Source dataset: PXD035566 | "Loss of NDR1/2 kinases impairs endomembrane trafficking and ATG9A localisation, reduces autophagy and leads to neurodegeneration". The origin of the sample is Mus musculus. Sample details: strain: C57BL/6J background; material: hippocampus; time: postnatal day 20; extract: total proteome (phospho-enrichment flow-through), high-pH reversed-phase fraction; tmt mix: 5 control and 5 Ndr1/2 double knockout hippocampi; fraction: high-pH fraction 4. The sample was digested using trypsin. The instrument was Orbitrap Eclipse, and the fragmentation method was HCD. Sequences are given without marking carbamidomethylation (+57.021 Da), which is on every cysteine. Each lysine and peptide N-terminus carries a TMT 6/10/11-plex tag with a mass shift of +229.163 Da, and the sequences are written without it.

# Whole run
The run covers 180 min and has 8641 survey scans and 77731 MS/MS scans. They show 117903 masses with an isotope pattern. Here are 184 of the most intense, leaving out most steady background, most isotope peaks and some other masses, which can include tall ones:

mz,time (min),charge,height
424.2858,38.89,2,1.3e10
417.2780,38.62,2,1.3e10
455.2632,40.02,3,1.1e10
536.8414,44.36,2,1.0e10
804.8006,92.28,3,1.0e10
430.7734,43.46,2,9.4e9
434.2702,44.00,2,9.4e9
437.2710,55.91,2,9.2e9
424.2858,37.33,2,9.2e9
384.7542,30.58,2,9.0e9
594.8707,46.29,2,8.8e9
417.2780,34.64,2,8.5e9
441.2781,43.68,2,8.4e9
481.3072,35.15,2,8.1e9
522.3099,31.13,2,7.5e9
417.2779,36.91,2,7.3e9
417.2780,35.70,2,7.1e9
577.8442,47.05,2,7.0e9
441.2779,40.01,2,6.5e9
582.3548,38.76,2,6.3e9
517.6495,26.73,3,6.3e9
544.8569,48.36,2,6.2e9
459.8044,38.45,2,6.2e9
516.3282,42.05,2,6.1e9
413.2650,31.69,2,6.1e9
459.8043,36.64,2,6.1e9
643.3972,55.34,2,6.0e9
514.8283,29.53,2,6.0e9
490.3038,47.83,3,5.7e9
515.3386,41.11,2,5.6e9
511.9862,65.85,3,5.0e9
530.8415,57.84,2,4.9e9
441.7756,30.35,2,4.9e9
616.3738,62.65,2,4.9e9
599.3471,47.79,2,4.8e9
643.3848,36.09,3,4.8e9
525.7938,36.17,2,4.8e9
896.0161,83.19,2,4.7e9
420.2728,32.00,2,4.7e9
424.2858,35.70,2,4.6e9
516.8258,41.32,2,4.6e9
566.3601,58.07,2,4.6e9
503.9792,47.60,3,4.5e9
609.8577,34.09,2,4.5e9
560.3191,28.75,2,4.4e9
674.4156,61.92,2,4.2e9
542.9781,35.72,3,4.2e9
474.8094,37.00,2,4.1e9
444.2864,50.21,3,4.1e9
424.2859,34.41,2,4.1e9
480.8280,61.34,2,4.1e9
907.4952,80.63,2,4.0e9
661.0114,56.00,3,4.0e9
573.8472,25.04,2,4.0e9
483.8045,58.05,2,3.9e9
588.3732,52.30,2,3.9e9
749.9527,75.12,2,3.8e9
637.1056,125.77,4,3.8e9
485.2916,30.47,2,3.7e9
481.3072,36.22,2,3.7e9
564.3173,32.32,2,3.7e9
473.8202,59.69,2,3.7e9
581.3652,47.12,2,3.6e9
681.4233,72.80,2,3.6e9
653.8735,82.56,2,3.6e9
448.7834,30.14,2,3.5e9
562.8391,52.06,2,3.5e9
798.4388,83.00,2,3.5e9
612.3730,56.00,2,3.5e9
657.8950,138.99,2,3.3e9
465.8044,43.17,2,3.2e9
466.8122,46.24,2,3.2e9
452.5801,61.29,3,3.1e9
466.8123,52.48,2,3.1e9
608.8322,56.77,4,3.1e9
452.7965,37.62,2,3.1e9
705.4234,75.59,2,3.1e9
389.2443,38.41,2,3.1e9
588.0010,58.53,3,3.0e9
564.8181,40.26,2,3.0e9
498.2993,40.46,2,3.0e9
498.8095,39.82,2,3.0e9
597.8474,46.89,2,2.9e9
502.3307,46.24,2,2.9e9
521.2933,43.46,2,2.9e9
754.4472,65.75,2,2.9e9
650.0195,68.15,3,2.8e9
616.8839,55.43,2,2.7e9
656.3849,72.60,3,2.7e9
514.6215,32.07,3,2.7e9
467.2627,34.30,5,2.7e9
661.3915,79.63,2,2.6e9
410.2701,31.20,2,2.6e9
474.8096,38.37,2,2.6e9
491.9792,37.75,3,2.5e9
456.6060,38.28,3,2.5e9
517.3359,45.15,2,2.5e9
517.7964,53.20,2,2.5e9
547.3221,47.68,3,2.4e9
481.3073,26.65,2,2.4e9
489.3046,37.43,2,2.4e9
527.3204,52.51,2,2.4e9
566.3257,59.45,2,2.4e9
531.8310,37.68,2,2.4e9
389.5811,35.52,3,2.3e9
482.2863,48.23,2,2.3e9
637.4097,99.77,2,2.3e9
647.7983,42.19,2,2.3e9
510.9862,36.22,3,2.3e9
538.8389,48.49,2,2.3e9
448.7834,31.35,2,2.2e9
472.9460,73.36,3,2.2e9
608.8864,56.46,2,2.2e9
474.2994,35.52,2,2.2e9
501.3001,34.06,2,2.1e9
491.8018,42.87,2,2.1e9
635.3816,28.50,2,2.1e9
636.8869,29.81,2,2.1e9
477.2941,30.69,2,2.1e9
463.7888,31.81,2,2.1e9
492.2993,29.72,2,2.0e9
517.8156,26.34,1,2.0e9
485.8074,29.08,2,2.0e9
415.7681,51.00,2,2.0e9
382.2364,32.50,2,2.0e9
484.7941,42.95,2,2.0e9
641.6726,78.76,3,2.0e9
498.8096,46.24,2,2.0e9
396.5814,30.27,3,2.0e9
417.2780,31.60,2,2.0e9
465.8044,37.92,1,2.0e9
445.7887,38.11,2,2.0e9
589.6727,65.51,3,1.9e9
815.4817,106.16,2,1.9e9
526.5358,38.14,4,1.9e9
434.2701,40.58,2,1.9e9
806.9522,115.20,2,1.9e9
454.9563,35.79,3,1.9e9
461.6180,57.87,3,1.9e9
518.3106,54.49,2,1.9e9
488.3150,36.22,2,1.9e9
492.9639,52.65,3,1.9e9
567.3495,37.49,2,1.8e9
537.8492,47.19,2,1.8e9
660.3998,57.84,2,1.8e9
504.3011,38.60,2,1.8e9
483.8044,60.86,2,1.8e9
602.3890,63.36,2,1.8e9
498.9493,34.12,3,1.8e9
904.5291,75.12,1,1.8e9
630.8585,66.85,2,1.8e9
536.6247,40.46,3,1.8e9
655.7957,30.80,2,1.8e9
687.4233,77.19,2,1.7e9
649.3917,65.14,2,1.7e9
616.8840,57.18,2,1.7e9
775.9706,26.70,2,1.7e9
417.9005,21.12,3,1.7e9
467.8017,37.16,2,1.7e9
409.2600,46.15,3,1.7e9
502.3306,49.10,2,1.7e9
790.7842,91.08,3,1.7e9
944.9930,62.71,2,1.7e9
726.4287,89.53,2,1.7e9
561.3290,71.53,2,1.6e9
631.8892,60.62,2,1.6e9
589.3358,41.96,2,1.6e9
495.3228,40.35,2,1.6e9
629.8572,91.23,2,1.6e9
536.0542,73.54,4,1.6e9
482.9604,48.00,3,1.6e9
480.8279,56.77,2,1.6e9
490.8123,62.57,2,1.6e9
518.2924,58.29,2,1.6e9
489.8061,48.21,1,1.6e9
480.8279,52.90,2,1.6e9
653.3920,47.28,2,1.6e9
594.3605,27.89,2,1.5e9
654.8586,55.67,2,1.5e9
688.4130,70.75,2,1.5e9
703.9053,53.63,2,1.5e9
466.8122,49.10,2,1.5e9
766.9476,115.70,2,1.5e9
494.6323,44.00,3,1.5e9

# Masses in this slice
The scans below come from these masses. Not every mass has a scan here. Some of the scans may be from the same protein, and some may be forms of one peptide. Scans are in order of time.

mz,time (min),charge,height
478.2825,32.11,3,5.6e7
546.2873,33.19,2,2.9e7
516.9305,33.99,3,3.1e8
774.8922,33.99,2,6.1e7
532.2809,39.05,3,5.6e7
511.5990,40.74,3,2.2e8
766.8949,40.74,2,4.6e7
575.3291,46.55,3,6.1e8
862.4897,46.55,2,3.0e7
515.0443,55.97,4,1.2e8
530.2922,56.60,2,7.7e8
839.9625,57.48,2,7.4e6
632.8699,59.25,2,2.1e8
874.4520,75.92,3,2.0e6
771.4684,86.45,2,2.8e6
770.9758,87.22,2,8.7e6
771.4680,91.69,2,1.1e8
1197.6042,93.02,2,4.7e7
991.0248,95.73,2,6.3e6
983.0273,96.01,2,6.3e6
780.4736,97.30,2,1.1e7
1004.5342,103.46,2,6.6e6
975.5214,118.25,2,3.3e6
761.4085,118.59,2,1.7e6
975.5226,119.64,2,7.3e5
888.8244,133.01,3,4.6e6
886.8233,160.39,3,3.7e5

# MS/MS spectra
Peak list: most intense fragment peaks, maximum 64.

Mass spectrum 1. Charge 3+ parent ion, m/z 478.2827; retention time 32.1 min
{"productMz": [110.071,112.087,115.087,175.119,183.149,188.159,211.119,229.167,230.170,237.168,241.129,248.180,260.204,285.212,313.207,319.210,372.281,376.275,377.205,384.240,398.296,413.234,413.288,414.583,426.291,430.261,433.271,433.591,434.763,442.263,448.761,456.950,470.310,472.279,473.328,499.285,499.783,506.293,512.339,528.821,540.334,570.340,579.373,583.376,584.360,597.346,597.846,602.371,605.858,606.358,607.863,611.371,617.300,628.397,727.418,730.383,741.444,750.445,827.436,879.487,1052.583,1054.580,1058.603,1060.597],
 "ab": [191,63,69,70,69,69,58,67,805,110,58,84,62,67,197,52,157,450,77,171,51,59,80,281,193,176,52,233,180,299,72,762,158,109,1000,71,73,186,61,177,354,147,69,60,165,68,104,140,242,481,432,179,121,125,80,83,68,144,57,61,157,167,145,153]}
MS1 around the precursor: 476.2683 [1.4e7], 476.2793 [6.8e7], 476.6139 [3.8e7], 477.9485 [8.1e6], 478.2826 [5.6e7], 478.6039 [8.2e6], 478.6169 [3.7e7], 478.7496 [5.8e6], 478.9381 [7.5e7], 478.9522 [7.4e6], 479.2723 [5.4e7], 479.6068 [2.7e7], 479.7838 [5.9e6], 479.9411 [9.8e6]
Ranking:
- M[Oxidation]LNAREPK - 0.99
Peak assignments: 112.087 is Imm-R-17; 230.170 is cleaved tag; 237.168 is y2^2; 376.275 is y1; 377.205 is b1; 426.291 is b2-64; 456.950 is parent-64^3; 472.279 is y6^2; 473.328 is y2; 528.821 is y7^2; 540.334 is b3-64; 584.360 is y3-18; 602.371 is y3; 611.371 is b4-64; 741.444 is y4-17

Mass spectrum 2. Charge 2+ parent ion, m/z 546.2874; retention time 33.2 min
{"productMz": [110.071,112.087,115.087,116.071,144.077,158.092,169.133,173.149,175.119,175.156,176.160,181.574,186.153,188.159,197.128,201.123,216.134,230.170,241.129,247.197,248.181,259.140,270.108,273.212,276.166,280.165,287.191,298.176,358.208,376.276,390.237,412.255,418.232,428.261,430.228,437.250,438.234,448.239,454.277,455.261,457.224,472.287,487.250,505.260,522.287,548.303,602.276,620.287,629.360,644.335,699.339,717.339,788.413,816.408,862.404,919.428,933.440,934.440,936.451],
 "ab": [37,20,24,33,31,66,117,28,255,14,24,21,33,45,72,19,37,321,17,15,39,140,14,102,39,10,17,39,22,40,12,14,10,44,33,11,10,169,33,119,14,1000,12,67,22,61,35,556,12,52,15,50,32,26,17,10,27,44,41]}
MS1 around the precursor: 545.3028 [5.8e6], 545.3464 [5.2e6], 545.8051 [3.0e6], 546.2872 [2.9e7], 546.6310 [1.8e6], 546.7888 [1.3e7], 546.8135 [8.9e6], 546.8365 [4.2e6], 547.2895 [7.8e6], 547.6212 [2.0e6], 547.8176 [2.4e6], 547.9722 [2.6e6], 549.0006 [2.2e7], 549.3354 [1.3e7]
Ranking:
- W[Dioxidation]GDPVTR - 0.90
Peak assignments: 112.087 is Imm-R-17; 158.092 is y1-17; 169.133 is internal-PV-28; 175.119 is y1; 197.128 is internal-PV; 201.123 is internal-VT; 230.170 is cleaved tag; 259.140 is y2-17; 270.108 is internal-GDP; 276.166 is y2; 280.165 is internal-PVT-18; 298.176 is internal-PVT; 358.208 is y3-17; 448.239 is b1; 454.277 is y4-18; 455.261 is y4-17; 472.287 is y4; 487.250 is b2-18; 505.260 is b2; 602.276 is b3-18; 620.287 is b3; 644.335 is y6; 717.339 is b4; 788.413 is a5; 816.408 is b5

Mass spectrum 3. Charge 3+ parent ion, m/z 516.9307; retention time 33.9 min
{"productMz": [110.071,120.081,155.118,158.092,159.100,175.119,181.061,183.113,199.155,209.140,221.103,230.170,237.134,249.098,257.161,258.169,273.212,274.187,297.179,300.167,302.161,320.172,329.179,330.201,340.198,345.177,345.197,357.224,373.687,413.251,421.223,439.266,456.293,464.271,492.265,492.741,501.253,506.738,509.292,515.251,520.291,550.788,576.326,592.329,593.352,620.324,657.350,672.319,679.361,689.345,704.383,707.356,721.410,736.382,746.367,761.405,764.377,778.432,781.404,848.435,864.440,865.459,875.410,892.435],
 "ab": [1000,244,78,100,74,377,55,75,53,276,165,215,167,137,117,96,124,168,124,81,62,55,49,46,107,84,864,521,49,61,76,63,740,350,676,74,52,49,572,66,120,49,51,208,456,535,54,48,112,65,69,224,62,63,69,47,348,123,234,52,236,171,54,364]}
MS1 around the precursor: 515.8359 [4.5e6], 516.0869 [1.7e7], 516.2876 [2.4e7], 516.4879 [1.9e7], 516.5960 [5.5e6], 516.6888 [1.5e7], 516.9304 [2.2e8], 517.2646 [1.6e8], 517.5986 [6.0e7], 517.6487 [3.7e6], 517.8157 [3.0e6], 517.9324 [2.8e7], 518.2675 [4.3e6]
Ranking:
- DFQSGQHVM[Oxidation]VR - 0.99
Peak assignments: 110.071 is Imm-H; 120.081 is Imm-F; 158.092 is y1-17; 175.119 is y1; 209.140 is internal-HV-28; 230.170 is cleaved tag; 237.134 is internal-HV; 257.161 is y2-17; 274.187 is y2; 297.179 is y5-64^2; 329.179 is y5^2; 345.197 is b1; 357.224 is y3-64; 421.223 is y3; 456.293 is y4-64; 464.271 is a2; 492.265 is b2; 506.738 is b7-17^2; 515.251 is b7^2; 520.291 is y4; 592.329 is a3; 593.352 is y5-64; 620.324 is b3; 657.350 is y5; 679.361 is a4; 689.345 is b4-18; 707.356 is b4; 721.410 is y6-64; 736.382 is a5; 746.367 is b5-18; 764.377 is b5; 778.432 is y7-64; 864.440 is a6; 865.459 is y8-64; 875.410 is b6-17; 892.435 is b6

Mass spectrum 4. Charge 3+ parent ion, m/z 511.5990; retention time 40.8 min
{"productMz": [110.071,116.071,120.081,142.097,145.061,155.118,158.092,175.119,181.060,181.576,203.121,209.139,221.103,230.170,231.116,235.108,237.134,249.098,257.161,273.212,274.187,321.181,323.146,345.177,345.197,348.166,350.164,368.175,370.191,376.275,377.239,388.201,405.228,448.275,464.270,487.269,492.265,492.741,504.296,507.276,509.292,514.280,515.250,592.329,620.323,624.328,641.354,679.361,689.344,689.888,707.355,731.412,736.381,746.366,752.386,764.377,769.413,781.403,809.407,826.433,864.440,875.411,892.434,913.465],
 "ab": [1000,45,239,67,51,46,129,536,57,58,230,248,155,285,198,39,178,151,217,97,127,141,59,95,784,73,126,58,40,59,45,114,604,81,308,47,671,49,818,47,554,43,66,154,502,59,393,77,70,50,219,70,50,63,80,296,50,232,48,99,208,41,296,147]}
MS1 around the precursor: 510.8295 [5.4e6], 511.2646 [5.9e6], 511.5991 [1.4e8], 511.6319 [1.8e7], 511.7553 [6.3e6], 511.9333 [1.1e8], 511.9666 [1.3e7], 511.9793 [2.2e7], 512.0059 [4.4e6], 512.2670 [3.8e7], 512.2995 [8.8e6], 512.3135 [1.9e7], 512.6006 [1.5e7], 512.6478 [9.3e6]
Relative to scan 3, the neutral mass is about 16.00 Da lighter. Shared peaks include scan 3's b2, b3, b4, b5, b6, b7^2, y1 and y2. Shifted by that mass, divided by the ion's charge: that scan's y3 to 405.228, y4 to 504.296, y5 to 641.354, y5^2 to 321.181.
Ranking:
- DFQSGQHVMVR - 0.99
Peak assignments: 110.071 is Imm-H; 120.081 is Imm-F; 145.061 is internal-SG; 158.092 is y1-17; 175.119 is y1; 203.121 is internal-VM-28; 209.139 is internal-HV-28; 230.170 is cleaved tag; 231.116 is internal-VM; 237.134 is internal-HV; 257.161 is y2-17; 274.187 is y2; 321.181 is y5^2; 323.146 is internal-GQH; 345.197 is b1; 368.175 is internal-HVM; 388.201 is y3-17; 405.228 is y3; 464.270 is a2; 487.269 is y4-17; 492.265 is b2; 504.296 is y4; 515.250 is b7^2; 592.329 is a3; 620.323 is b3; 624.328 is y5-17; 641.354 is y5; 679.361 is a4; 689.344 is b4-18; 707.355 is b4; 736.381 is a5; 746.366 is b5-18; 752.386 is y6-17; 764.377 is b5; 769.413 is y6; 809.407 is y7-17; 826.433 is y7; 864.440 is a6; 875.411 is b6-17; 892.434 is b6; 913.465 is y8

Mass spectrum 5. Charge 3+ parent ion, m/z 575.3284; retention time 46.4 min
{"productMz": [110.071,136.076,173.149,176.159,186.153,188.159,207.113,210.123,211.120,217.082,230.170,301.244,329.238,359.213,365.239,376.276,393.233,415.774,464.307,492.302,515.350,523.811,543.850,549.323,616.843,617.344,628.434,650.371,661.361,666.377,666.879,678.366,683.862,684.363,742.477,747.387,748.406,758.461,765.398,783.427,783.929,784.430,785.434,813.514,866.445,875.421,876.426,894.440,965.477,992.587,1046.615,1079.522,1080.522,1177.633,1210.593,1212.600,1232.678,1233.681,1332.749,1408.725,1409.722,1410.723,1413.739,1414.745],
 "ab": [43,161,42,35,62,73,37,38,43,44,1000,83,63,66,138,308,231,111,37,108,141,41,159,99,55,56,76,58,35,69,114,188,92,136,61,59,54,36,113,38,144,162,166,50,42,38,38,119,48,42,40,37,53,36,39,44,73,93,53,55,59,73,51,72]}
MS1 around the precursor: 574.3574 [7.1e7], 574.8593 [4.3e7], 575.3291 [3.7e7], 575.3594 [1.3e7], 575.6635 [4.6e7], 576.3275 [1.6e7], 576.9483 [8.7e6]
Ranking:
- YVGESEANIRK - 0.99
Peak assignments: 136.076 is Imm-Y; 230.170 is cleaved tag; 365.239 is a1; 376.276 is y1; 393.233 is b1; 415.774 is y5^2; 464.307 is a2; 492.302 is b2; 515.350 is y2-17; 523.811 is y7^2; 549.323 is b3; 616.843 is y9^2; 617.344 is y9^2 13C; 628.434 is y3-17; 650.371 is a4; 666.377 is y10^2; 678.366 is b4; 742.477 is y4-17; 747.387 is b5-18; 765.398 is b5; 813.514 is y5-17; 866.445 is a6; 876.426 is b6-18; 894.440 is b6; 965.477 is b7; 1046.615 is y7; 1079.522 is b8; 1232.678 is y9; 1233.681 is y9 13C

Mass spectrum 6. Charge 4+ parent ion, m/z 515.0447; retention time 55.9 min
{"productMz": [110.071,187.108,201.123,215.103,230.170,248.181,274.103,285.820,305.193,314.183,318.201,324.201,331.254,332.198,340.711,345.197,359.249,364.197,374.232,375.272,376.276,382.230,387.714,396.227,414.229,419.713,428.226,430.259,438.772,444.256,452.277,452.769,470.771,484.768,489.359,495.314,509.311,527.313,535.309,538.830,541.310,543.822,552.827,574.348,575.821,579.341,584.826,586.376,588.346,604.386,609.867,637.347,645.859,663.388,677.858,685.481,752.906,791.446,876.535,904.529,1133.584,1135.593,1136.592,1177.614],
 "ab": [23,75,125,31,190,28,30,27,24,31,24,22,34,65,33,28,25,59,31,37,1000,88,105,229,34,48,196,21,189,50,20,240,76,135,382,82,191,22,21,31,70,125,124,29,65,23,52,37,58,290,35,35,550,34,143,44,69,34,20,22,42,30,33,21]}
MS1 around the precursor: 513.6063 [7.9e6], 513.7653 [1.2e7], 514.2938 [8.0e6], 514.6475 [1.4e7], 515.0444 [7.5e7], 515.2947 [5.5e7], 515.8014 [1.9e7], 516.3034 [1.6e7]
Ranking:
- M[Oxidation]RGHQLLSADVDIK - 0.99
Peak assignments: 110.071 is Imm-H; 187.108 is internal-DV-28; 201.123 is internal-LS; 215.103 is internal-DV; 230.170 is cleaved tag; 274.103 is internal-SAD; 285.820 is b5^3; 359.249 is y1-17; 364.197 is b4^2; 376.276 is y1; 419.713 is b5-17^2; 428.226 is b5^2; 484.768 is b6^2; 489.359 is y2; 541.310 is b7^2; 575.821 is b8-18^2; 584.826 is b8^2; 586.376 is y3-18; 604.386 is y3; 663.388 is b4-64; 677.858 is b10^2; 791.446 is b5-64; 904.529 is b6-64

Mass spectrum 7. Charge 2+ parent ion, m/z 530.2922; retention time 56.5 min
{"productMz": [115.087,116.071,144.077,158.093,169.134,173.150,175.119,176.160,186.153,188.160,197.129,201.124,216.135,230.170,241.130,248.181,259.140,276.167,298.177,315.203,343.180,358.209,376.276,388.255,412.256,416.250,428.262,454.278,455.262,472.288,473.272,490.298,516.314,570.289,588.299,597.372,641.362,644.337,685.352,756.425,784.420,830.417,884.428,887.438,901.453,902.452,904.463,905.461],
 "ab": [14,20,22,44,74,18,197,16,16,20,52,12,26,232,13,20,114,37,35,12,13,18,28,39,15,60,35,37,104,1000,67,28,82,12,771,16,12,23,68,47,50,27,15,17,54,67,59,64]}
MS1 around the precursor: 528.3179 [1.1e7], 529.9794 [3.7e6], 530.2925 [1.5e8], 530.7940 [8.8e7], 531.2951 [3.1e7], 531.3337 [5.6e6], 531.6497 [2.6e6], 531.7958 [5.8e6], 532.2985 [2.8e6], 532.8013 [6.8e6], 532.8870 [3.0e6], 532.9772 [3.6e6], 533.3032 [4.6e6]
Compared with scan 2, the neutral mass is about 31.99 Da lighter. The peaks in common include that scan's y1, y2, y4 and y6. Shifted by that mass: scan 2's b1 to 416.250, b2 to 473.272, b3 to 588.299, b4 to 685.352, b5 to 784.420.
Ranking:
- WGDPVTR - 0.99
Peak assignments: 158.093 is y1-17; 169.134 is internal-PV-28; 175.119 is y1; 197.129 is internal-PV; 201.124 is internal-VT; 230.170 is cleaved tag; 259.140 is y2-17; 276.167 is y2; 298.177 is internal-PVT; 358.209 is y3-17; 388.255 is a1; 416.250 is b1; 454.278 is y4-18; 455.262 is b2-18; 472.288 is y4; 473.272 is b2; 570.289 is b3-18; 588.299 is b3; 644.337 is y6; 685.352 is b4; 756.425 is a5; 784.420 is b5

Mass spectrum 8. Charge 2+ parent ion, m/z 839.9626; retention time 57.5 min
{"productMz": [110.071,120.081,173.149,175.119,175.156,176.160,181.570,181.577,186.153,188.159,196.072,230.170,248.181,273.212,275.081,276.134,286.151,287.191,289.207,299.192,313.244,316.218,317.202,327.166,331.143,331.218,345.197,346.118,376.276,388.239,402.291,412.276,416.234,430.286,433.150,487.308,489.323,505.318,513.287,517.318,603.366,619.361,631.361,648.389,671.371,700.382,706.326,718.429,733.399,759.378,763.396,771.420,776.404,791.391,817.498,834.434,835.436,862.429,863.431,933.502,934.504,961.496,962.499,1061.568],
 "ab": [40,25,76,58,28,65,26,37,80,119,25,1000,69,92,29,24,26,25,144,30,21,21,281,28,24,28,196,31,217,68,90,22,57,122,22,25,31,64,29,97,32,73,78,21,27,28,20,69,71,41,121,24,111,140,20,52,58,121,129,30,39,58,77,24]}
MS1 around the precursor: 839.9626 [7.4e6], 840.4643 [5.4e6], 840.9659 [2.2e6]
Ranking:
- SLSNCAVVNEK - 0.99
Peak assignments: 230.170 is cleaved tag; 289.207 is a1; 317.202 is b1; 331.143 is internal-CAV; 346.118 is internal-NCA; 376.276 is y1; 402.291 is a2; 412.276 is b2-18; 430.286 is b2; 433.150 is internal-SNCA; 487.308 is y2-18; 489.323 is a3; 505.318 is y2; 517.318 is b3; 603.366 is a4; 619.361 is y3; 631.361 is b4; 718.429 is y4; 763.396 is a5; 791.391 is b5; 817.498 is y5; 834.434 is a6; 862.429 is b6; 863.431 is b6 13C; 933.502 is a7; 961.496 is b7

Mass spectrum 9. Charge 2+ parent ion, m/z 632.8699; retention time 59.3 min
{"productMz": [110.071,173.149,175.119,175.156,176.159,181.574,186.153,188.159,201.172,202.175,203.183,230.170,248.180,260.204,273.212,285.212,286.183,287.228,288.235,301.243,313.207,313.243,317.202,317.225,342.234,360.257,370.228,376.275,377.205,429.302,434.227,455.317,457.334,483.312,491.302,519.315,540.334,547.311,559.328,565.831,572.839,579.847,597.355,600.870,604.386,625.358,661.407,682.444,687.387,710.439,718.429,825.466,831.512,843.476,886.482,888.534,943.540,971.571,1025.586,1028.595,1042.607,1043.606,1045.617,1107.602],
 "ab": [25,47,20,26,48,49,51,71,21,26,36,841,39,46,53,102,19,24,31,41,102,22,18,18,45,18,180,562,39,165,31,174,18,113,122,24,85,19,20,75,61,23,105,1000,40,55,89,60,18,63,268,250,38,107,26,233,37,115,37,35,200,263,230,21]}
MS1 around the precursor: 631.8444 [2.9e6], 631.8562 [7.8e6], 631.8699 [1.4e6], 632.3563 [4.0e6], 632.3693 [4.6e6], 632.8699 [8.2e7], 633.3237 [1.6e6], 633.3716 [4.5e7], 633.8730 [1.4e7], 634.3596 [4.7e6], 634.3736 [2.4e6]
Ranking:
- M[Oxidation]GIGGLDK - 0.99
Peak assignments: 230.170 is cleaved tag; 370.228 is b2-64; 376.275 is y1; 377.205 is b1; 434.227 is b2; 483.312 is b3-64; 491.302 is y2; 519.315 is a3; 540.334 is b4-64; 547.311 is b3; 597.355 is b5-64; 600.870 is parent-64^2; 604.386 is y3; 661.407 is y4; 710.439 is b6-64; 718.429 is y5; 825.466 is b7-64; 831.512 is y6; 888.534 is y7

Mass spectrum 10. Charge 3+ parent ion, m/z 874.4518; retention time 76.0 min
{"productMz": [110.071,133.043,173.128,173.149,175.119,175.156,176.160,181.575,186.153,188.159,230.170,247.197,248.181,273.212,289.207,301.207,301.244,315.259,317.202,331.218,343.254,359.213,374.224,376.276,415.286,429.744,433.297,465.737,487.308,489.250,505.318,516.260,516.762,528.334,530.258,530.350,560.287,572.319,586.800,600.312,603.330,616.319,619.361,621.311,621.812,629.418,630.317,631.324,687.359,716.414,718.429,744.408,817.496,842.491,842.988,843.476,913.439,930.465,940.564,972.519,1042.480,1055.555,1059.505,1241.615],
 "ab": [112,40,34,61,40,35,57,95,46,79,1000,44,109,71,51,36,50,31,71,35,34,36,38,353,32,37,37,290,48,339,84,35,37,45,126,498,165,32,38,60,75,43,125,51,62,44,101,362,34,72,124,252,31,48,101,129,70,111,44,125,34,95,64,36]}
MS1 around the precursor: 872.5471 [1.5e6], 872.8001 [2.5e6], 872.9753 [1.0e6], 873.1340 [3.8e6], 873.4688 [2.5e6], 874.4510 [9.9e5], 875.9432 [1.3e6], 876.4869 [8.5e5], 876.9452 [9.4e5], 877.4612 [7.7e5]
Against scan 8, the neutral mass is about 942.42 Da heavier. Shared peaks include scan 8's y1, y2, y3, y4 and y5.
Ranking:
- ARCPTDELSLSNCAVVNEK - 0.99
Peak assignments: 133.043 is Imm-C(cam); 230.170 is cleaved tag; 273.212 is a1; 301.207 is b1; 376.276 is y1; 465.737 is b6^2; 487.308 is y2-18; 505.318 is y2; 530.258 is b7^2; 586.800 is b8^2; 600.312 is b3-17; 616.319 is y9-18^2; 619.361 is y3; 621.311 is b9-18^2; 621.812 is b9-18^2 13C; 630.317 is b9^2; 718.429 is y4; 817.496 is y5; 913.439 is b6-17; 930.465 is b6; 1042.480 is b7-17; 1059.505 is b7; 1241.615 is b9-18

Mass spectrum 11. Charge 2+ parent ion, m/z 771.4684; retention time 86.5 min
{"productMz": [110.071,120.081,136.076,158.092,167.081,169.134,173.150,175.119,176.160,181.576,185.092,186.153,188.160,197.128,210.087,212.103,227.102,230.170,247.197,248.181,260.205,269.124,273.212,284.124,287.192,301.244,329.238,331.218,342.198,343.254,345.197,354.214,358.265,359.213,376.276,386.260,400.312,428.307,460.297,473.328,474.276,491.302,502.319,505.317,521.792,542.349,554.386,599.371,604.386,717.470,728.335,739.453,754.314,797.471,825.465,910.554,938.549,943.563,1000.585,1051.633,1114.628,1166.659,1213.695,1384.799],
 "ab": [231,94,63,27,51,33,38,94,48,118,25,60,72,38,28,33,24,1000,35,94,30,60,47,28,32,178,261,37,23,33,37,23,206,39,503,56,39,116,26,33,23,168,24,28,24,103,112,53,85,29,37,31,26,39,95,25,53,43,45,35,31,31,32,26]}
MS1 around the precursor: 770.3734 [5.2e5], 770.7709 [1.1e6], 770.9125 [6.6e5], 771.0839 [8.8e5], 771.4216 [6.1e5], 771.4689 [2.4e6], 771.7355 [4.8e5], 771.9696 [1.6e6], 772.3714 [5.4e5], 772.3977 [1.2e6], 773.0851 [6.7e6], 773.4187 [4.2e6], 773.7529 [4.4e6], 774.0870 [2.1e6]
Ranking:
- VVNGPEILN[Deamidated]K - 0.99
Peak assignments: 230.170 is cleaved tag; 269.124 is internal-NGP; 284.124 is internal-GPE; 301.244 is a1; 329.238 is b1; 358.265 is y1-18; 376.276 is y1; 400.312 is a2; 428.307 is b2; 474.276 is y2-17; 491.302 is y2; 542.349 is b3; 599.371 is b4; 604.386 is y3; 717.470 is y4; 797.471 is a6; 825.465 is b6; 910.554 is a7; 938.549 is b7; 943.563 is y6; 1000.585 is y7; 1051.633 is b8; 1114.628 is y8; 1166.659 is b9; 1213.695 is y9

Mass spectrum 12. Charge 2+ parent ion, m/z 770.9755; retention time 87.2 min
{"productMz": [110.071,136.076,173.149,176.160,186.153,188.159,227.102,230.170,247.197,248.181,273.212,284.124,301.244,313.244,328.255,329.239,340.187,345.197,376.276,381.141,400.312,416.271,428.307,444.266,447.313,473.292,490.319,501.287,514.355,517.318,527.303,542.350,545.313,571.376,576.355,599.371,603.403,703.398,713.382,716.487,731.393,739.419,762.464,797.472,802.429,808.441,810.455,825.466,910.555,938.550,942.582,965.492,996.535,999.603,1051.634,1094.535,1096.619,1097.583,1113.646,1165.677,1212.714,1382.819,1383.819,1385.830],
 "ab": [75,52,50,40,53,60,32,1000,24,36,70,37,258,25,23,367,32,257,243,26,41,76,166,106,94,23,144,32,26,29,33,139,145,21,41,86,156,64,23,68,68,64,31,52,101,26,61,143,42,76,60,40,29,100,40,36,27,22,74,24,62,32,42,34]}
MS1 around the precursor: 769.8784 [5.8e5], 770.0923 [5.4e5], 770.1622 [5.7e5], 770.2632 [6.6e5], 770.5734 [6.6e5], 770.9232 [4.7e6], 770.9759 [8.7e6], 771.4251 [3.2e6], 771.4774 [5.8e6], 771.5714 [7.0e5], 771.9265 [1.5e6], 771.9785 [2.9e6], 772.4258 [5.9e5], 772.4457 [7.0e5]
Against scan 11, the neutral mass is about 0.99 Da lighter. The peaks in common include that scan's b1, b2, b3, b4, b6, b7, b8 and y1. Moved by the same mass: scan 11's b9 to 1165.677, y2 to 490.319, y3 to 603.403, y4 to 716.487, y6 to 942.582.
Ranking:
- VVNGPEILNK - 0.99
Peak assignments: 227.102 is internal-PE; 230.170 is cleaved tag; 284.124 is internal-GPE; 301.244 is a1; 329.239 is b1; 340.187 is internal-PEI; 376.276 is y1; 400.312 is a2; 428.307 is b2; 473.292 is y2-17; 490.319 is y2; 514.355 is a3; 542.350 is b3; 571.376 is a4; 599.371 is b4; 603.403 is y3; 716.487 is y4; 762.464 is parent-17^2; 797.472 is a6; 808.441 is b6-17; 825.466 is b6; 910.555 is a7; 938.550 is b7; 942.582 is y6; 999.603 is y7; 1051.634 is b8; 1096.619 is y8-17; 1113.646 is y8; 1165.677 is b9; 1212.714 is y9

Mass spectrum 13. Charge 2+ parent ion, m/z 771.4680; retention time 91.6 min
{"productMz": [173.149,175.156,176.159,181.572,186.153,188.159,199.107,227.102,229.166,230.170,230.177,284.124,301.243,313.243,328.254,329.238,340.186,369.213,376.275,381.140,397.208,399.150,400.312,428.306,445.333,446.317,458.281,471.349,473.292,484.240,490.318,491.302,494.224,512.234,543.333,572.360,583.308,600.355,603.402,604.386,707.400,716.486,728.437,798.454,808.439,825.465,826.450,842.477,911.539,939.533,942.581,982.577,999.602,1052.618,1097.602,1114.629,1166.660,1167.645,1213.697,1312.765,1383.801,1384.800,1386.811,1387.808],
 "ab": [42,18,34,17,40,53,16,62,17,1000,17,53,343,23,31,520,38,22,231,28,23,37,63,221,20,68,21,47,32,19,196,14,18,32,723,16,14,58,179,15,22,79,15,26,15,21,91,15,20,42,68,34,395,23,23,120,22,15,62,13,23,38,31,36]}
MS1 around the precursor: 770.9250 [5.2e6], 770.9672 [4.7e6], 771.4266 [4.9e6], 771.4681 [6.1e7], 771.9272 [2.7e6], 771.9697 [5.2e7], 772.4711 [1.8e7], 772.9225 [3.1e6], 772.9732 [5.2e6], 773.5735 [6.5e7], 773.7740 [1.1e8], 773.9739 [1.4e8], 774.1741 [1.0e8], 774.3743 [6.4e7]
Same precursor as scan 11, but 5 min later. A modification may sit on another residue here, which would move the fragments between the two sites. Shared peaks include that scan's b1, b2, b9, y1, y8 and y9.
Ranking:
- VVN[Deamidated]GPEILNK - 0.99
Peak assignments: 199.107 is internal-PE-28; 227.102 is internal-PE; 230.170 is cleaved tag; 284.124 is internal-GPE; 301.243 is a1; 329.238 is b1; 340.186 is internal-PEI; 376.275 is y1; 397.208 is internal-GPEI; 399.150 is internal-N[Deamidated]GPE; 400.312 is a2; 428.306 is b2; 473.292 is y2-17; 490.318 is y2; 491.302 is y7-18^2; 543.333 is b3; 572.360 is a4; 600.355 is b4; 603.402 is y3; 716.486 is y4; 798.454 is a6; 808.439 is b6-18; 826.450 is b6; 911.539 is a7; 939.533 is b7; 942.581 is y6; 982.577 is y7-17; 999.602 is y7; 1052.618 is b8; 1097.602 is y8-17; 1114.629 is y8; 1166.660 is b9; 1213.697 is y9

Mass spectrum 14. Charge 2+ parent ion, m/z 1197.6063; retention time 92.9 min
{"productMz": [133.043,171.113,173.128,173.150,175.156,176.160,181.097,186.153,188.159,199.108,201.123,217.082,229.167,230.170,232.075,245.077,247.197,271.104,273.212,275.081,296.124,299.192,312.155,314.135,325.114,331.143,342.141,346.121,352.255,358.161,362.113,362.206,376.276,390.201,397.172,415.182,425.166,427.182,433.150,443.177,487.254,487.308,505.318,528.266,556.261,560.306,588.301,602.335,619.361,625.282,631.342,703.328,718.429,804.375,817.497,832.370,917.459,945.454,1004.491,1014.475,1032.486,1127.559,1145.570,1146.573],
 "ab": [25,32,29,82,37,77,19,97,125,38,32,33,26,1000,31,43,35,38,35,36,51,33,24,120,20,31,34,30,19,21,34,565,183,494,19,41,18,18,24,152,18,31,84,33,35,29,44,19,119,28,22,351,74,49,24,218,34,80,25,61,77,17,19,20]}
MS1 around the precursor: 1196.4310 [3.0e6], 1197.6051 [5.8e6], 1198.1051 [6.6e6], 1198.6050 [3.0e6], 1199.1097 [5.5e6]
Relative to scan 10, this peptide measures about 227.14 Da lighter. Recurring here: that scan's y1, y2, y3, y4 and y5. Shifted by that mass: that scan's b6 to 703.328 (b4 here), b7 to 832.370 (b5 here).
Ranking:
- CPTDELSLSNCAVVNEK - 0.99
Peak assignments: 133.043 is Imm-C(cam); 171.113 is internal-AV; 173.128 is internal-LS-28; 181.097 is internal-PT-18; 199.108 is internal-PT; 201.123 is internal-LS; 217.082 is internal-TD; 230.170 is cleaved tag; 232.075 is internal-CA; 245.077 is internal-DE; 275.081 is internal-NC; 296.124 is internal-PTD-18; 314.135 is internal-PTD; 331.143 is internal-CAV; 358.161 is internal-DEL; 362.113 is internal-SNC; 362.206 is a1; 376.276 is y1; 390.201 is b1; 433.150 is internal-SNCA; 443.177 is internal-PTDE; 487.254 is b2; 487.308 is y2-18; 505.318 is y2; 556.261 is internal-PTDEL; 560.306 is a3; 588.301 is b3; 602.335 is y3-17; 619.361 is y3; 703.328 is b4; 718.429 is y4; 804.375 is a5; 817.497 is y5; 832.370 is b5; 917.459 is a6; 945.454 is b6; 1004.491 is a7; 1014.475 is b7-18; 1032.486 is b7; 1127.559 is b8-18; 1145.570 is b8; 1146.573 is b8 13C

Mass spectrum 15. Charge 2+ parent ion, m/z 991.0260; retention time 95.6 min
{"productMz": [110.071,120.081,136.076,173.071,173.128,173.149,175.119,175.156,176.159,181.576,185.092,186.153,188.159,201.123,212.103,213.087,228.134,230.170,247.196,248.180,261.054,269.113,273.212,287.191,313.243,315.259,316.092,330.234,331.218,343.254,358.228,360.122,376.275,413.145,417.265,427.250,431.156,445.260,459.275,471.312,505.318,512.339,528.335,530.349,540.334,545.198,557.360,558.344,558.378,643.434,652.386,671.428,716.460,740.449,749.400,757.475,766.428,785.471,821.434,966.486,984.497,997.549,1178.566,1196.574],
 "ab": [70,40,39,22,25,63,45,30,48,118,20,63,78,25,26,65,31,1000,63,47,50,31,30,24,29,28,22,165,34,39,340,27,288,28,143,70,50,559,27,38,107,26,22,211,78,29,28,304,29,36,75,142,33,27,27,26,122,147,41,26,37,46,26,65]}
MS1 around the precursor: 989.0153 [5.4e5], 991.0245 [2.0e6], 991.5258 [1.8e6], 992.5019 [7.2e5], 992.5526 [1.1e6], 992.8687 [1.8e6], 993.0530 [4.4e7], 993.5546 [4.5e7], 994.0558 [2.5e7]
Ranking:
- QSIINPDW[Dioxidation]NFEK - 0.90
Peak assignments: 120.081 is Imm-F; 173.128 is internal-SI-28; 185.092 is internal-PD-28; 201.123 is internal-SI; 212.103 is internal-NP; 213.087 is internal-PD; 228.134 is internal-IN; 230.170 is cleaved tag; 330.234 is a1; 358.228 is b1; 376.275 is y1; 417.265 is a2; 427.250 is b2-18; 431.156 is internal-PDW[Dioxidation]; 445.260 is b2; 505.318 is y2; 530.349 is a3; 540.334 is b3-18; 545.198 is internal-NPDW[Dioxidation]; 558.344 is b3; 643.434 is a4; 652.386 is y3; 671.428 is b4; 749.400 is y4-17; 757.475 is a5; 766.428 is y4; 785.471 is b5; 966.486 is y5-18; 984.497 is y5; 997.549 is b7; 1178.566 is y7-18; 1196.574 is y7

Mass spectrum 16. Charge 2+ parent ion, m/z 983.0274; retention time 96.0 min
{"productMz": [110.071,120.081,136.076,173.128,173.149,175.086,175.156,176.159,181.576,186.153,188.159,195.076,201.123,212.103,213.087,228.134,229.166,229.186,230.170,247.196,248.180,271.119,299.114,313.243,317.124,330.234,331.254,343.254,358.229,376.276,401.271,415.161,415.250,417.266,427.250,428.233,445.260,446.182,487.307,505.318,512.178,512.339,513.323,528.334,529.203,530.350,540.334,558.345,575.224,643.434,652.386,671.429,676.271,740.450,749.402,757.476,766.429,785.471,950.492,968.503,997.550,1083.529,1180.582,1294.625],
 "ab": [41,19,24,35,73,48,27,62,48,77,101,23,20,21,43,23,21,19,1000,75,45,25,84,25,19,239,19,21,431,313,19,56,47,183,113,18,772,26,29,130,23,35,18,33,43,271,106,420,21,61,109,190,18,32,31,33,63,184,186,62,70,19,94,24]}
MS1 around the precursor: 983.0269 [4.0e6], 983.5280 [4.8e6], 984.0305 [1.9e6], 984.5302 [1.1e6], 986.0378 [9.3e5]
Compared with scan 15, this peptide measures about 16.00 Da lighter. The peaks in common include scan 15's b3, b4, b5, b7, y1, y2, y3 and y4. Shifted by that mass: scan 15's y5 to 968.503, y7 to 1180.582.
Ranking:
- QSIINPDW[Oxidation]NFEK - 0.90
Peak assignments: 120.081 is Imm-F; 173.128 is internal-SI-28; 201.123 is internal-SI; 212.103 is internal-NP; 213.087 is internal-PD; 228.134 is internal-IN; 230.170 is cleaved tag; 317.124 is internal-W[Oxidation]N; 330.234 is a1; 358.229 is b1; 376.276 is y1; 415.161 is internal-PDW[Oxidation]; 417.266 is a2; 427.250 is b2-18; 428.233 is b2-17; 445.260 is b2; 487.307 is y2-18; 505.318 is y2; 529.203 is internal-NPDW[Oxidation]; 530.350 is a3; 540.334 is b3-18; 558.345 is b3; 643.434 is a4; 652.386 is y3; 671.429 is b4; 676.271 is internal-PDW[Oxidation]NF; 749.402 is y4-17; 757.476 is a5; 766.429 is y4; 785.471 is b5; 950.492 is y5-18; 968.503 is y5; 997.550 is b7; 1083.529 is y6; 1180.582 is y7; 1294.625 is y8

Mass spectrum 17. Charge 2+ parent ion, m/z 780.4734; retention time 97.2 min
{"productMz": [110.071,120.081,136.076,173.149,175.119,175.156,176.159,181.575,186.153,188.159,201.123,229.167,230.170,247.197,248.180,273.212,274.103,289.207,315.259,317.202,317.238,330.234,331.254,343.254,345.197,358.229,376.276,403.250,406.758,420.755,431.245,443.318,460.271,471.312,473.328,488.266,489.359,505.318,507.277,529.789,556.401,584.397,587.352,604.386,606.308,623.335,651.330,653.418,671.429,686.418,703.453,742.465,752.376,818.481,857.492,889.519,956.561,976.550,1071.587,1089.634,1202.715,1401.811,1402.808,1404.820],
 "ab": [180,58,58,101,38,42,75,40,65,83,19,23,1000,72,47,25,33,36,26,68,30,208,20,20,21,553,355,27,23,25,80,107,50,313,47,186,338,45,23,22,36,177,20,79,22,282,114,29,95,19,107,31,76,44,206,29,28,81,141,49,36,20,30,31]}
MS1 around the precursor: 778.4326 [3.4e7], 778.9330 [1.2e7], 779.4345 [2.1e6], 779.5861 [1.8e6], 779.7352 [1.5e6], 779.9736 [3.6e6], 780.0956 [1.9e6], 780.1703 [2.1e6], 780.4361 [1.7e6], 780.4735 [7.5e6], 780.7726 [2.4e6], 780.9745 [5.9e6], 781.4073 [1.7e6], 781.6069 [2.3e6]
Relative to scan 6, the neutral mass is about 497.22 Da lighter. Recurring here: scan 6's y1, y2 and y3.
Ranking:
- QLLSADVDIK - 0.99
Peak assignments: 201.123 is internal-LS; 230.170 is cleaved tag; 274.103 is internal-SAD; 330.234 is a1; 358.229 is b1; 376.276 is y1; 443.318 is a2; 471.312 is b2; 489.359 is y2; 556.401 is a3; 584.397 is b3; 604.386 is y3; 653.418 is b4-18; 671.429 is b4; 703.453 is y4; 742.465 is b5; 818.481 is y5; 857.492 is b6; 889.519 is y6; 956.561 is b7; 976.550 is y7; 1071.587 is b8; 1089.634 is y8; 1202.715 is y9

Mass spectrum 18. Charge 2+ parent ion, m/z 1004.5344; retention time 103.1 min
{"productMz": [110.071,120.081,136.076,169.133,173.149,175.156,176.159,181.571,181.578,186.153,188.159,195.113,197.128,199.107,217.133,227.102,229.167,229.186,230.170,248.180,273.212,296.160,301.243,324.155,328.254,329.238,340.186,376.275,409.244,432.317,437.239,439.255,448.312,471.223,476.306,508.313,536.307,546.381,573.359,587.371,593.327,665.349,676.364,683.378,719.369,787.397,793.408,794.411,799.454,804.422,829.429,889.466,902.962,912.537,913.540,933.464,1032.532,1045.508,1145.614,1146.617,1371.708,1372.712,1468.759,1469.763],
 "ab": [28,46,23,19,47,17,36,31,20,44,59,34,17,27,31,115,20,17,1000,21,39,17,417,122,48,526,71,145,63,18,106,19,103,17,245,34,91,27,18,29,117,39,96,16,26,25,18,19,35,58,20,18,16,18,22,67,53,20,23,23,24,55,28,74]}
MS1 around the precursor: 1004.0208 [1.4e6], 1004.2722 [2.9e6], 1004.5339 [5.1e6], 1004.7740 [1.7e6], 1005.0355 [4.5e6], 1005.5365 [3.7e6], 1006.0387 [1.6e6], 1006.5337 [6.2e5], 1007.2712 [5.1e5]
Ranking:
- VFPPEIVEQM[Oxidation]GCK - 0.99
Peak assignments: 120.081 is Imm-F; 230.170 is cleaved tag; 301.243 is a1; 324.155 is internal-PPE; 329.238 is b1; 340.186 is internal-PEI; 376.275 is y1; 437.239 is internal-PPEI; 439.255 is internal-PEIV; 448.312 is a2; 471.223 is internal-FPPE; 476.306 is b2; 536.307 is y2; 573.359 is b3; 593.327 is y3; 665.349 is internal-PPEIVE; 676.364 is y4-64; 799.454 is b5; 804.422 is y5-64; 912.537 is b6; 933.464 is y6-64; 1032.532 is y7-64; 1145.614 is y8-64; 1146.617 is y8-64 13C; 1371.708 is y10-64; 1468.759 is y11-64

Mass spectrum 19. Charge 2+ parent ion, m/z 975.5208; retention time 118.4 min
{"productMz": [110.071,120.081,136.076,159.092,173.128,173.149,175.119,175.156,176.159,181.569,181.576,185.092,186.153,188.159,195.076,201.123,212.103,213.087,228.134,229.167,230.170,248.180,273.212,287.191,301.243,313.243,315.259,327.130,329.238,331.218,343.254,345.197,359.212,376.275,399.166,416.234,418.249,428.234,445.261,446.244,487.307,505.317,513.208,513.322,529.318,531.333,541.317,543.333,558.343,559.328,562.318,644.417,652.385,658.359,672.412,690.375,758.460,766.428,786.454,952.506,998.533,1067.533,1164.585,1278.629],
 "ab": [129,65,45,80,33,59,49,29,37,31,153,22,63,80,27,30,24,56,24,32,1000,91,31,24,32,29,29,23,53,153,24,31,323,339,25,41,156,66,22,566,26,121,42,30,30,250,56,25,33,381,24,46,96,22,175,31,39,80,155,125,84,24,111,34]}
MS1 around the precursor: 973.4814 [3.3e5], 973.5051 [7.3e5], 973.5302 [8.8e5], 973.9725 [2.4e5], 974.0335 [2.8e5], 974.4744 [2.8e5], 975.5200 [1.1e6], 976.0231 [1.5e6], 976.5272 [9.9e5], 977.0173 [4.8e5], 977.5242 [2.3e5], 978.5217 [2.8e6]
Against scan 16, the neutral mass is about 15.01 Da lighter. Shared peaks include that scan's y1, y2, y3 and y4.
Ranking:
- Q[Deamidated]SIINPDWNFEK - 0.99
Peak assignments: 120.081 is Imm-F; 159.092 is Imm-W; 173.128 is internal-SI-28; 185.092 is internal-PD-28; 201.123 is internal-SI; 212.103 is internal-NP; 213.087 is internal-PD; 228.134 is internal-IN; 230.170 is cleaved tag; 327.130 is internal-NPD; 331.218 is a1; 359.212 is b1; 376.275 is y1; 399.166 is internal-PDW; 418.249 is a2; 428.234 is b2-18; 446.244 is b2; 487.307 is y2-18; 505.317 is y2; 513.208 is internal-NPDW; 531.333 is a3; 541.317 is b3-18; 559.328 is b3; 644.417 is a4; 652.385 is y3; 672.412 is b4; 758.460 is a5; 766.428 is y4; 786.454 is b5; 952.506 is y5; 998.533 is b7; 1067.533 is y6; 1164.585 is y7; 1278.629 is y8

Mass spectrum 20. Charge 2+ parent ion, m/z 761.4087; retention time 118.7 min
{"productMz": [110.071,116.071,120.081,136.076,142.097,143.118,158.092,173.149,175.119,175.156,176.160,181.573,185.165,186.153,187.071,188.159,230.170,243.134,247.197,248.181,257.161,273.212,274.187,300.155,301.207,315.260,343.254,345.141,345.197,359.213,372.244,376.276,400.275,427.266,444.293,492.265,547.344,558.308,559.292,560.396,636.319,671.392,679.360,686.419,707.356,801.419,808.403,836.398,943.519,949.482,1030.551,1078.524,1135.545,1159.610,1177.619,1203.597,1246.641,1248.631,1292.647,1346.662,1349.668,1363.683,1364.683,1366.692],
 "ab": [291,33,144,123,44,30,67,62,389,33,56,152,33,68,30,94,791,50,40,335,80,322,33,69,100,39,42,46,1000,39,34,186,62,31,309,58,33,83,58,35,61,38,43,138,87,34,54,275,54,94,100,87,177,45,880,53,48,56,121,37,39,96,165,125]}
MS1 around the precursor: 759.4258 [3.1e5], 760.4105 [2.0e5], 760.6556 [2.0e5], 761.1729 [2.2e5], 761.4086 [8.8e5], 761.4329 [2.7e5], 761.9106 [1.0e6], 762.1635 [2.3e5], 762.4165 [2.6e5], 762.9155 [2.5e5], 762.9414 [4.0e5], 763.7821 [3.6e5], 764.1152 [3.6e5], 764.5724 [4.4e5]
Ranking:
- N[Deamidated]FSGAELEGLVR - 0.99
Peak assignments: 120.081 is Imm-F; 158.092 is y1-17; 175.119 is y1; 187.071 is internal-EG; 230.170 is cleaved tag; 243.134 is internal-EL; 257.161 is y2-17; 274.187 is y2; 300.155 is internal-LEG; 345.141 is internal-SGAE; 345.197 is b1; 427.266 is y4-17; 444.293 is y4; 492.265 is b2; 636.319 is b4; 679.360 is a5; 686.419 is y6; 707.356 is b5; 808.403 is a6; 836.398 is b6; 943.519 is y9; 949.482 is b7; 1030.551 is y10; 1078.524 is b8; 1135.545 is b9; 1159.610 is y11-18; 1177.619 is y11; 1248.631 is b10

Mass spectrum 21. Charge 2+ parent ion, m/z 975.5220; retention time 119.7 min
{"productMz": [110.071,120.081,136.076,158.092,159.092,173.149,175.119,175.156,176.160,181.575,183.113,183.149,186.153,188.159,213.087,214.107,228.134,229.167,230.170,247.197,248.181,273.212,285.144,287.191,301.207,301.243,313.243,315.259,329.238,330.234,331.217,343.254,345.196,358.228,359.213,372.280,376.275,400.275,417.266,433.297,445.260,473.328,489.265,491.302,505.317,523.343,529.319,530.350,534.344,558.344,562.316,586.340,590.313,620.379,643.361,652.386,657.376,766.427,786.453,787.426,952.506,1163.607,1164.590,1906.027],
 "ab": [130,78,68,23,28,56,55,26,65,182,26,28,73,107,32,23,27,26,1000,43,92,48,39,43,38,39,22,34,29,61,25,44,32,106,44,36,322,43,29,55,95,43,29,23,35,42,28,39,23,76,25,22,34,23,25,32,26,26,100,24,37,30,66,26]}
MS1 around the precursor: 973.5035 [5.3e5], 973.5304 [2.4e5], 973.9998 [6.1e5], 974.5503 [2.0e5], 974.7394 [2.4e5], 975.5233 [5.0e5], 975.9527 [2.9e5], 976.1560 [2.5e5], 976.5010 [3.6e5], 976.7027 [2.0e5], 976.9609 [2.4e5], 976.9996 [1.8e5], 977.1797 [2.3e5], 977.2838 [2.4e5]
Same precursor as scan 19. A modification may sit on another residue here, which would move the fragments between the two sites. The peaks in common include that scan's b5, y1, y2, y3, y4, y5 and y7.
Ranking:
- QSIIN[Deamidated]PDWNFEK - 0.95
Peak assignments: 120.081 is Imm-F; 159.092 is Imm-W; 230.170 is cleaved tag; 330.234 is a1; 358.228 is b1; 376.275 is y1; 417.266 is a2; 445.260 is b2; 505.317 is y2; 530.350 is a3; 558.344 is b3; 652.386 is y3; 766.427 is y4; 786.453 is b5; 952.506 is y5; 1164.590 is y7

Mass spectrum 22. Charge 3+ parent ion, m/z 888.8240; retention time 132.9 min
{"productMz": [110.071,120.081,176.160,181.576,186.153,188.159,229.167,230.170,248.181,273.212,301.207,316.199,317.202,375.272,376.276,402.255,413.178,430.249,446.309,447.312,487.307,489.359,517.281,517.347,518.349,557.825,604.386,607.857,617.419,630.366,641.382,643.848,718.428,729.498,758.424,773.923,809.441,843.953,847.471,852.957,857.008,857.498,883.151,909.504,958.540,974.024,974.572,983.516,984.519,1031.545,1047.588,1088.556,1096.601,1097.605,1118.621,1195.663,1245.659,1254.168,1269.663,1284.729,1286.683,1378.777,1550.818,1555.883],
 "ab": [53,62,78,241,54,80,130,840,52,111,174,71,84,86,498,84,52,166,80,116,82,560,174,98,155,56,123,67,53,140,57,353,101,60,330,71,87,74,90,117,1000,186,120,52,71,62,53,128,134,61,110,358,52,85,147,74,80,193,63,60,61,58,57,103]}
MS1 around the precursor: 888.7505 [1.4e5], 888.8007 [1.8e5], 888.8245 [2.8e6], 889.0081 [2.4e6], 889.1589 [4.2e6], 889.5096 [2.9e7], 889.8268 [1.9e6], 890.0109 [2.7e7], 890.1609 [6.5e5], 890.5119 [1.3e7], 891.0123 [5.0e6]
Ranking:
- AESLQVTRGDFLASLENDIK - 0.99
Peak assignments: 120.081 is Imm-F; 230.170 is cleaved tag; 273.212 is a1; 301.207 is b1; 376.276 is y1; 402.255 is a2; 430.249 is b2; 489.359 is y2; 517.281 is b3; 557.825 is b8^2; 604.386 is y3; 630.366 is b4; 643.848 is b10^2; 718.428 is y4; 758.424 is b5; 773.923 is b12^2; 809.441 is b13^2; 843.953 is b14-18^2; 847.471 is y5; 852.957 is b14^2; 857.498 is b6; 883.151 is parent-17^3; 909.504 is b15^2; 958.540 is b7; 974.024 is b16^2; 1047.588 is y7; 1088.556 is b18^2; 1097.605 is b8-17; 1118.621 is y8; 1269.663 is b10-17; 1286.683 is b10; 1378.777 is y10; 1550.818 is y12

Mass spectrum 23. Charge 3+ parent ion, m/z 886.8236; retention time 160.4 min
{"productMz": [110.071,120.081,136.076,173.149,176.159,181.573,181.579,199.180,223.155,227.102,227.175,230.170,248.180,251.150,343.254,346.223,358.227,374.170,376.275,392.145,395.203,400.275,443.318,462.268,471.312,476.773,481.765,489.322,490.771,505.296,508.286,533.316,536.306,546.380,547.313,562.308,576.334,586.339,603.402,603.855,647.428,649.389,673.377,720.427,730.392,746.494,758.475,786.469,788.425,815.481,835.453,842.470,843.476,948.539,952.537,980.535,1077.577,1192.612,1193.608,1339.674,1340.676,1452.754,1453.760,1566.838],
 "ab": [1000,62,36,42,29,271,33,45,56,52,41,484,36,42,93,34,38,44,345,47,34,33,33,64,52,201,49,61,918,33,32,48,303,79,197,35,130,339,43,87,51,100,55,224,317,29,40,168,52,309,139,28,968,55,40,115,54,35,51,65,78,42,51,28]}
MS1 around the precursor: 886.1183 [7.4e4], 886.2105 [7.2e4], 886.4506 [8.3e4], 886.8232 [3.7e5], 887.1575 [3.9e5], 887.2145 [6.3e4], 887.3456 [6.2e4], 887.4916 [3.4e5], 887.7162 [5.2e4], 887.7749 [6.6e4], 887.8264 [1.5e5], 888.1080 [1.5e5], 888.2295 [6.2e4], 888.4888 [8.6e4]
Ranking:
- LGAN[Deamidated]SGLHIIIFDEIDAICK - 0.99
Peak assignments: 110.071 is Imm-H; 120.081 is Imm-F; 199.180 is internal-II-28; 223.155 is internal-LH-28; 227.175 is internal-II; 230.170 is cleaved tag; 251.150 is internal-LH; 343.254 is b1; 376.275 is y1; 392.145 is internal-FDE; 395.203 is internal-SGLH; 400.275 is b2; 443.318 is a3; 471.312 is b3; 481.765 is b8-18^2; 490.771 is b8^2; 536.306 is y2; 547.313 is b9^2; 586.339 is b4; 603.855 is b10^2; 649.389 is y3; 673.377 is b5; 720.427 is y4; 730.392 is b6; 815.481 is a7; 835.453 is y5; 843.476 is b7; 948.539 is y6; 952.537 is a8; 980.535 is b8; 1077.577 is y7; 1192.612 is y8; 1193.608 is y8 13C; 1339.674 is y9; 1340.676 is y9 13C; 1452.754 is y10; 1453.760 is y10 13C

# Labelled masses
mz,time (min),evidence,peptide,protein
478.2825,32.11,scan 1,M[Oxidation]LNAREPK,Nsf
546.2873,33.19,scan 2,W[Dioxidation]GDPVTR,Nsf
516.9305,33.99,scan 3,DFQSGQHVM[Oxidation]VR,Nsf
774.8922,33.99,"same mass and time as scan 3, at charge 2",DFQSGQHVM[Oxidation]VR,Nsf
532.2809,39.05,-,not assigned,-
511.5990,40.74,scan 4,DFQSGQHVMVR,Nsf
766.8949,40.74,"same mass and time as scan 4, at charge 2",DFQSGQHVMVR,Nsf
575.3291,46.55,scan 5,YVGESEANIRK,Nsf
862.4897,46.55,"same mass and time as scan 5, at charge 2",YVGESEANIRK,Nsf
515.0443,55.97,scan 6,M[Oxidation]RGHQLLSADVDIK,Nsf
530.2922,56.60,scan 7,WGDPVTR,Nsf
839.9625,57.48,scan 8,SLSNCAVVNEK,Nsf
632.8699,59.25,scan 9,M[Oxidation]GIGGLDK,Nsf
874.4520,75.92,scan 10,ARCPTDELSLSNCAVVNEK,Nsf
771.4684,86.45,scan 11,VVNGPEILN[Deamidated]K,Nsf
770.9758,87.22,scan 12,VVNGPEILNK,Nsf
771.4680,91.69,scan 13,VVN[Deamidated]GPEILNK,Nsf
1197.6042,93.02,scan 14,CPTDELSLSNCAVVNEK,Nsf
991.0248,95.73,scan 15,QSIINPDW[Dioxidation]NFEK,Nsf
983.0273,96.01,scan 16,QSIINPDW[Oxidation]NFEK,Nsf
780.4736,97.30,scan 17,QLLSADVDIK,Nsf
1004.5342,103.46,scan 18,VFPPEIVEQM[Oxidation]GCK,Nsf
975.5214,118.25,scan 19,Q[Deamidated]SIINPDWNFEK,Nsf
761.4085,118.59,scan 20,N[Deamidated]FSGAELEGLVR,Nsf
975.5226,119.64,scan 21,QSIIN[Deamidated]PDWNFEK,Nsf
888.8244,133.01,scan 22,AESLQVTRGDFLASLENDIK,Nsf
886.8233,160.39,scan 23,LGAN[Deamidated]SGLHIIIFDEIDAICK,Nsf

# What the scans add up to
- Scans 1, 2, 3, 4, 5, 6, 7, 8, 9, 10, 11, 12, 13, 14, 15, 16, 17, 18, 19, 20, 21, 22 and 23: 16 peptides of Vesicle-fusing ATPase (Nsf, P46460). These scans cover residues 9-38, 206-225, 239-251, 276-304, 316-335, 414-427, 435-446, 470-489 and 510-516 of its 744 residues.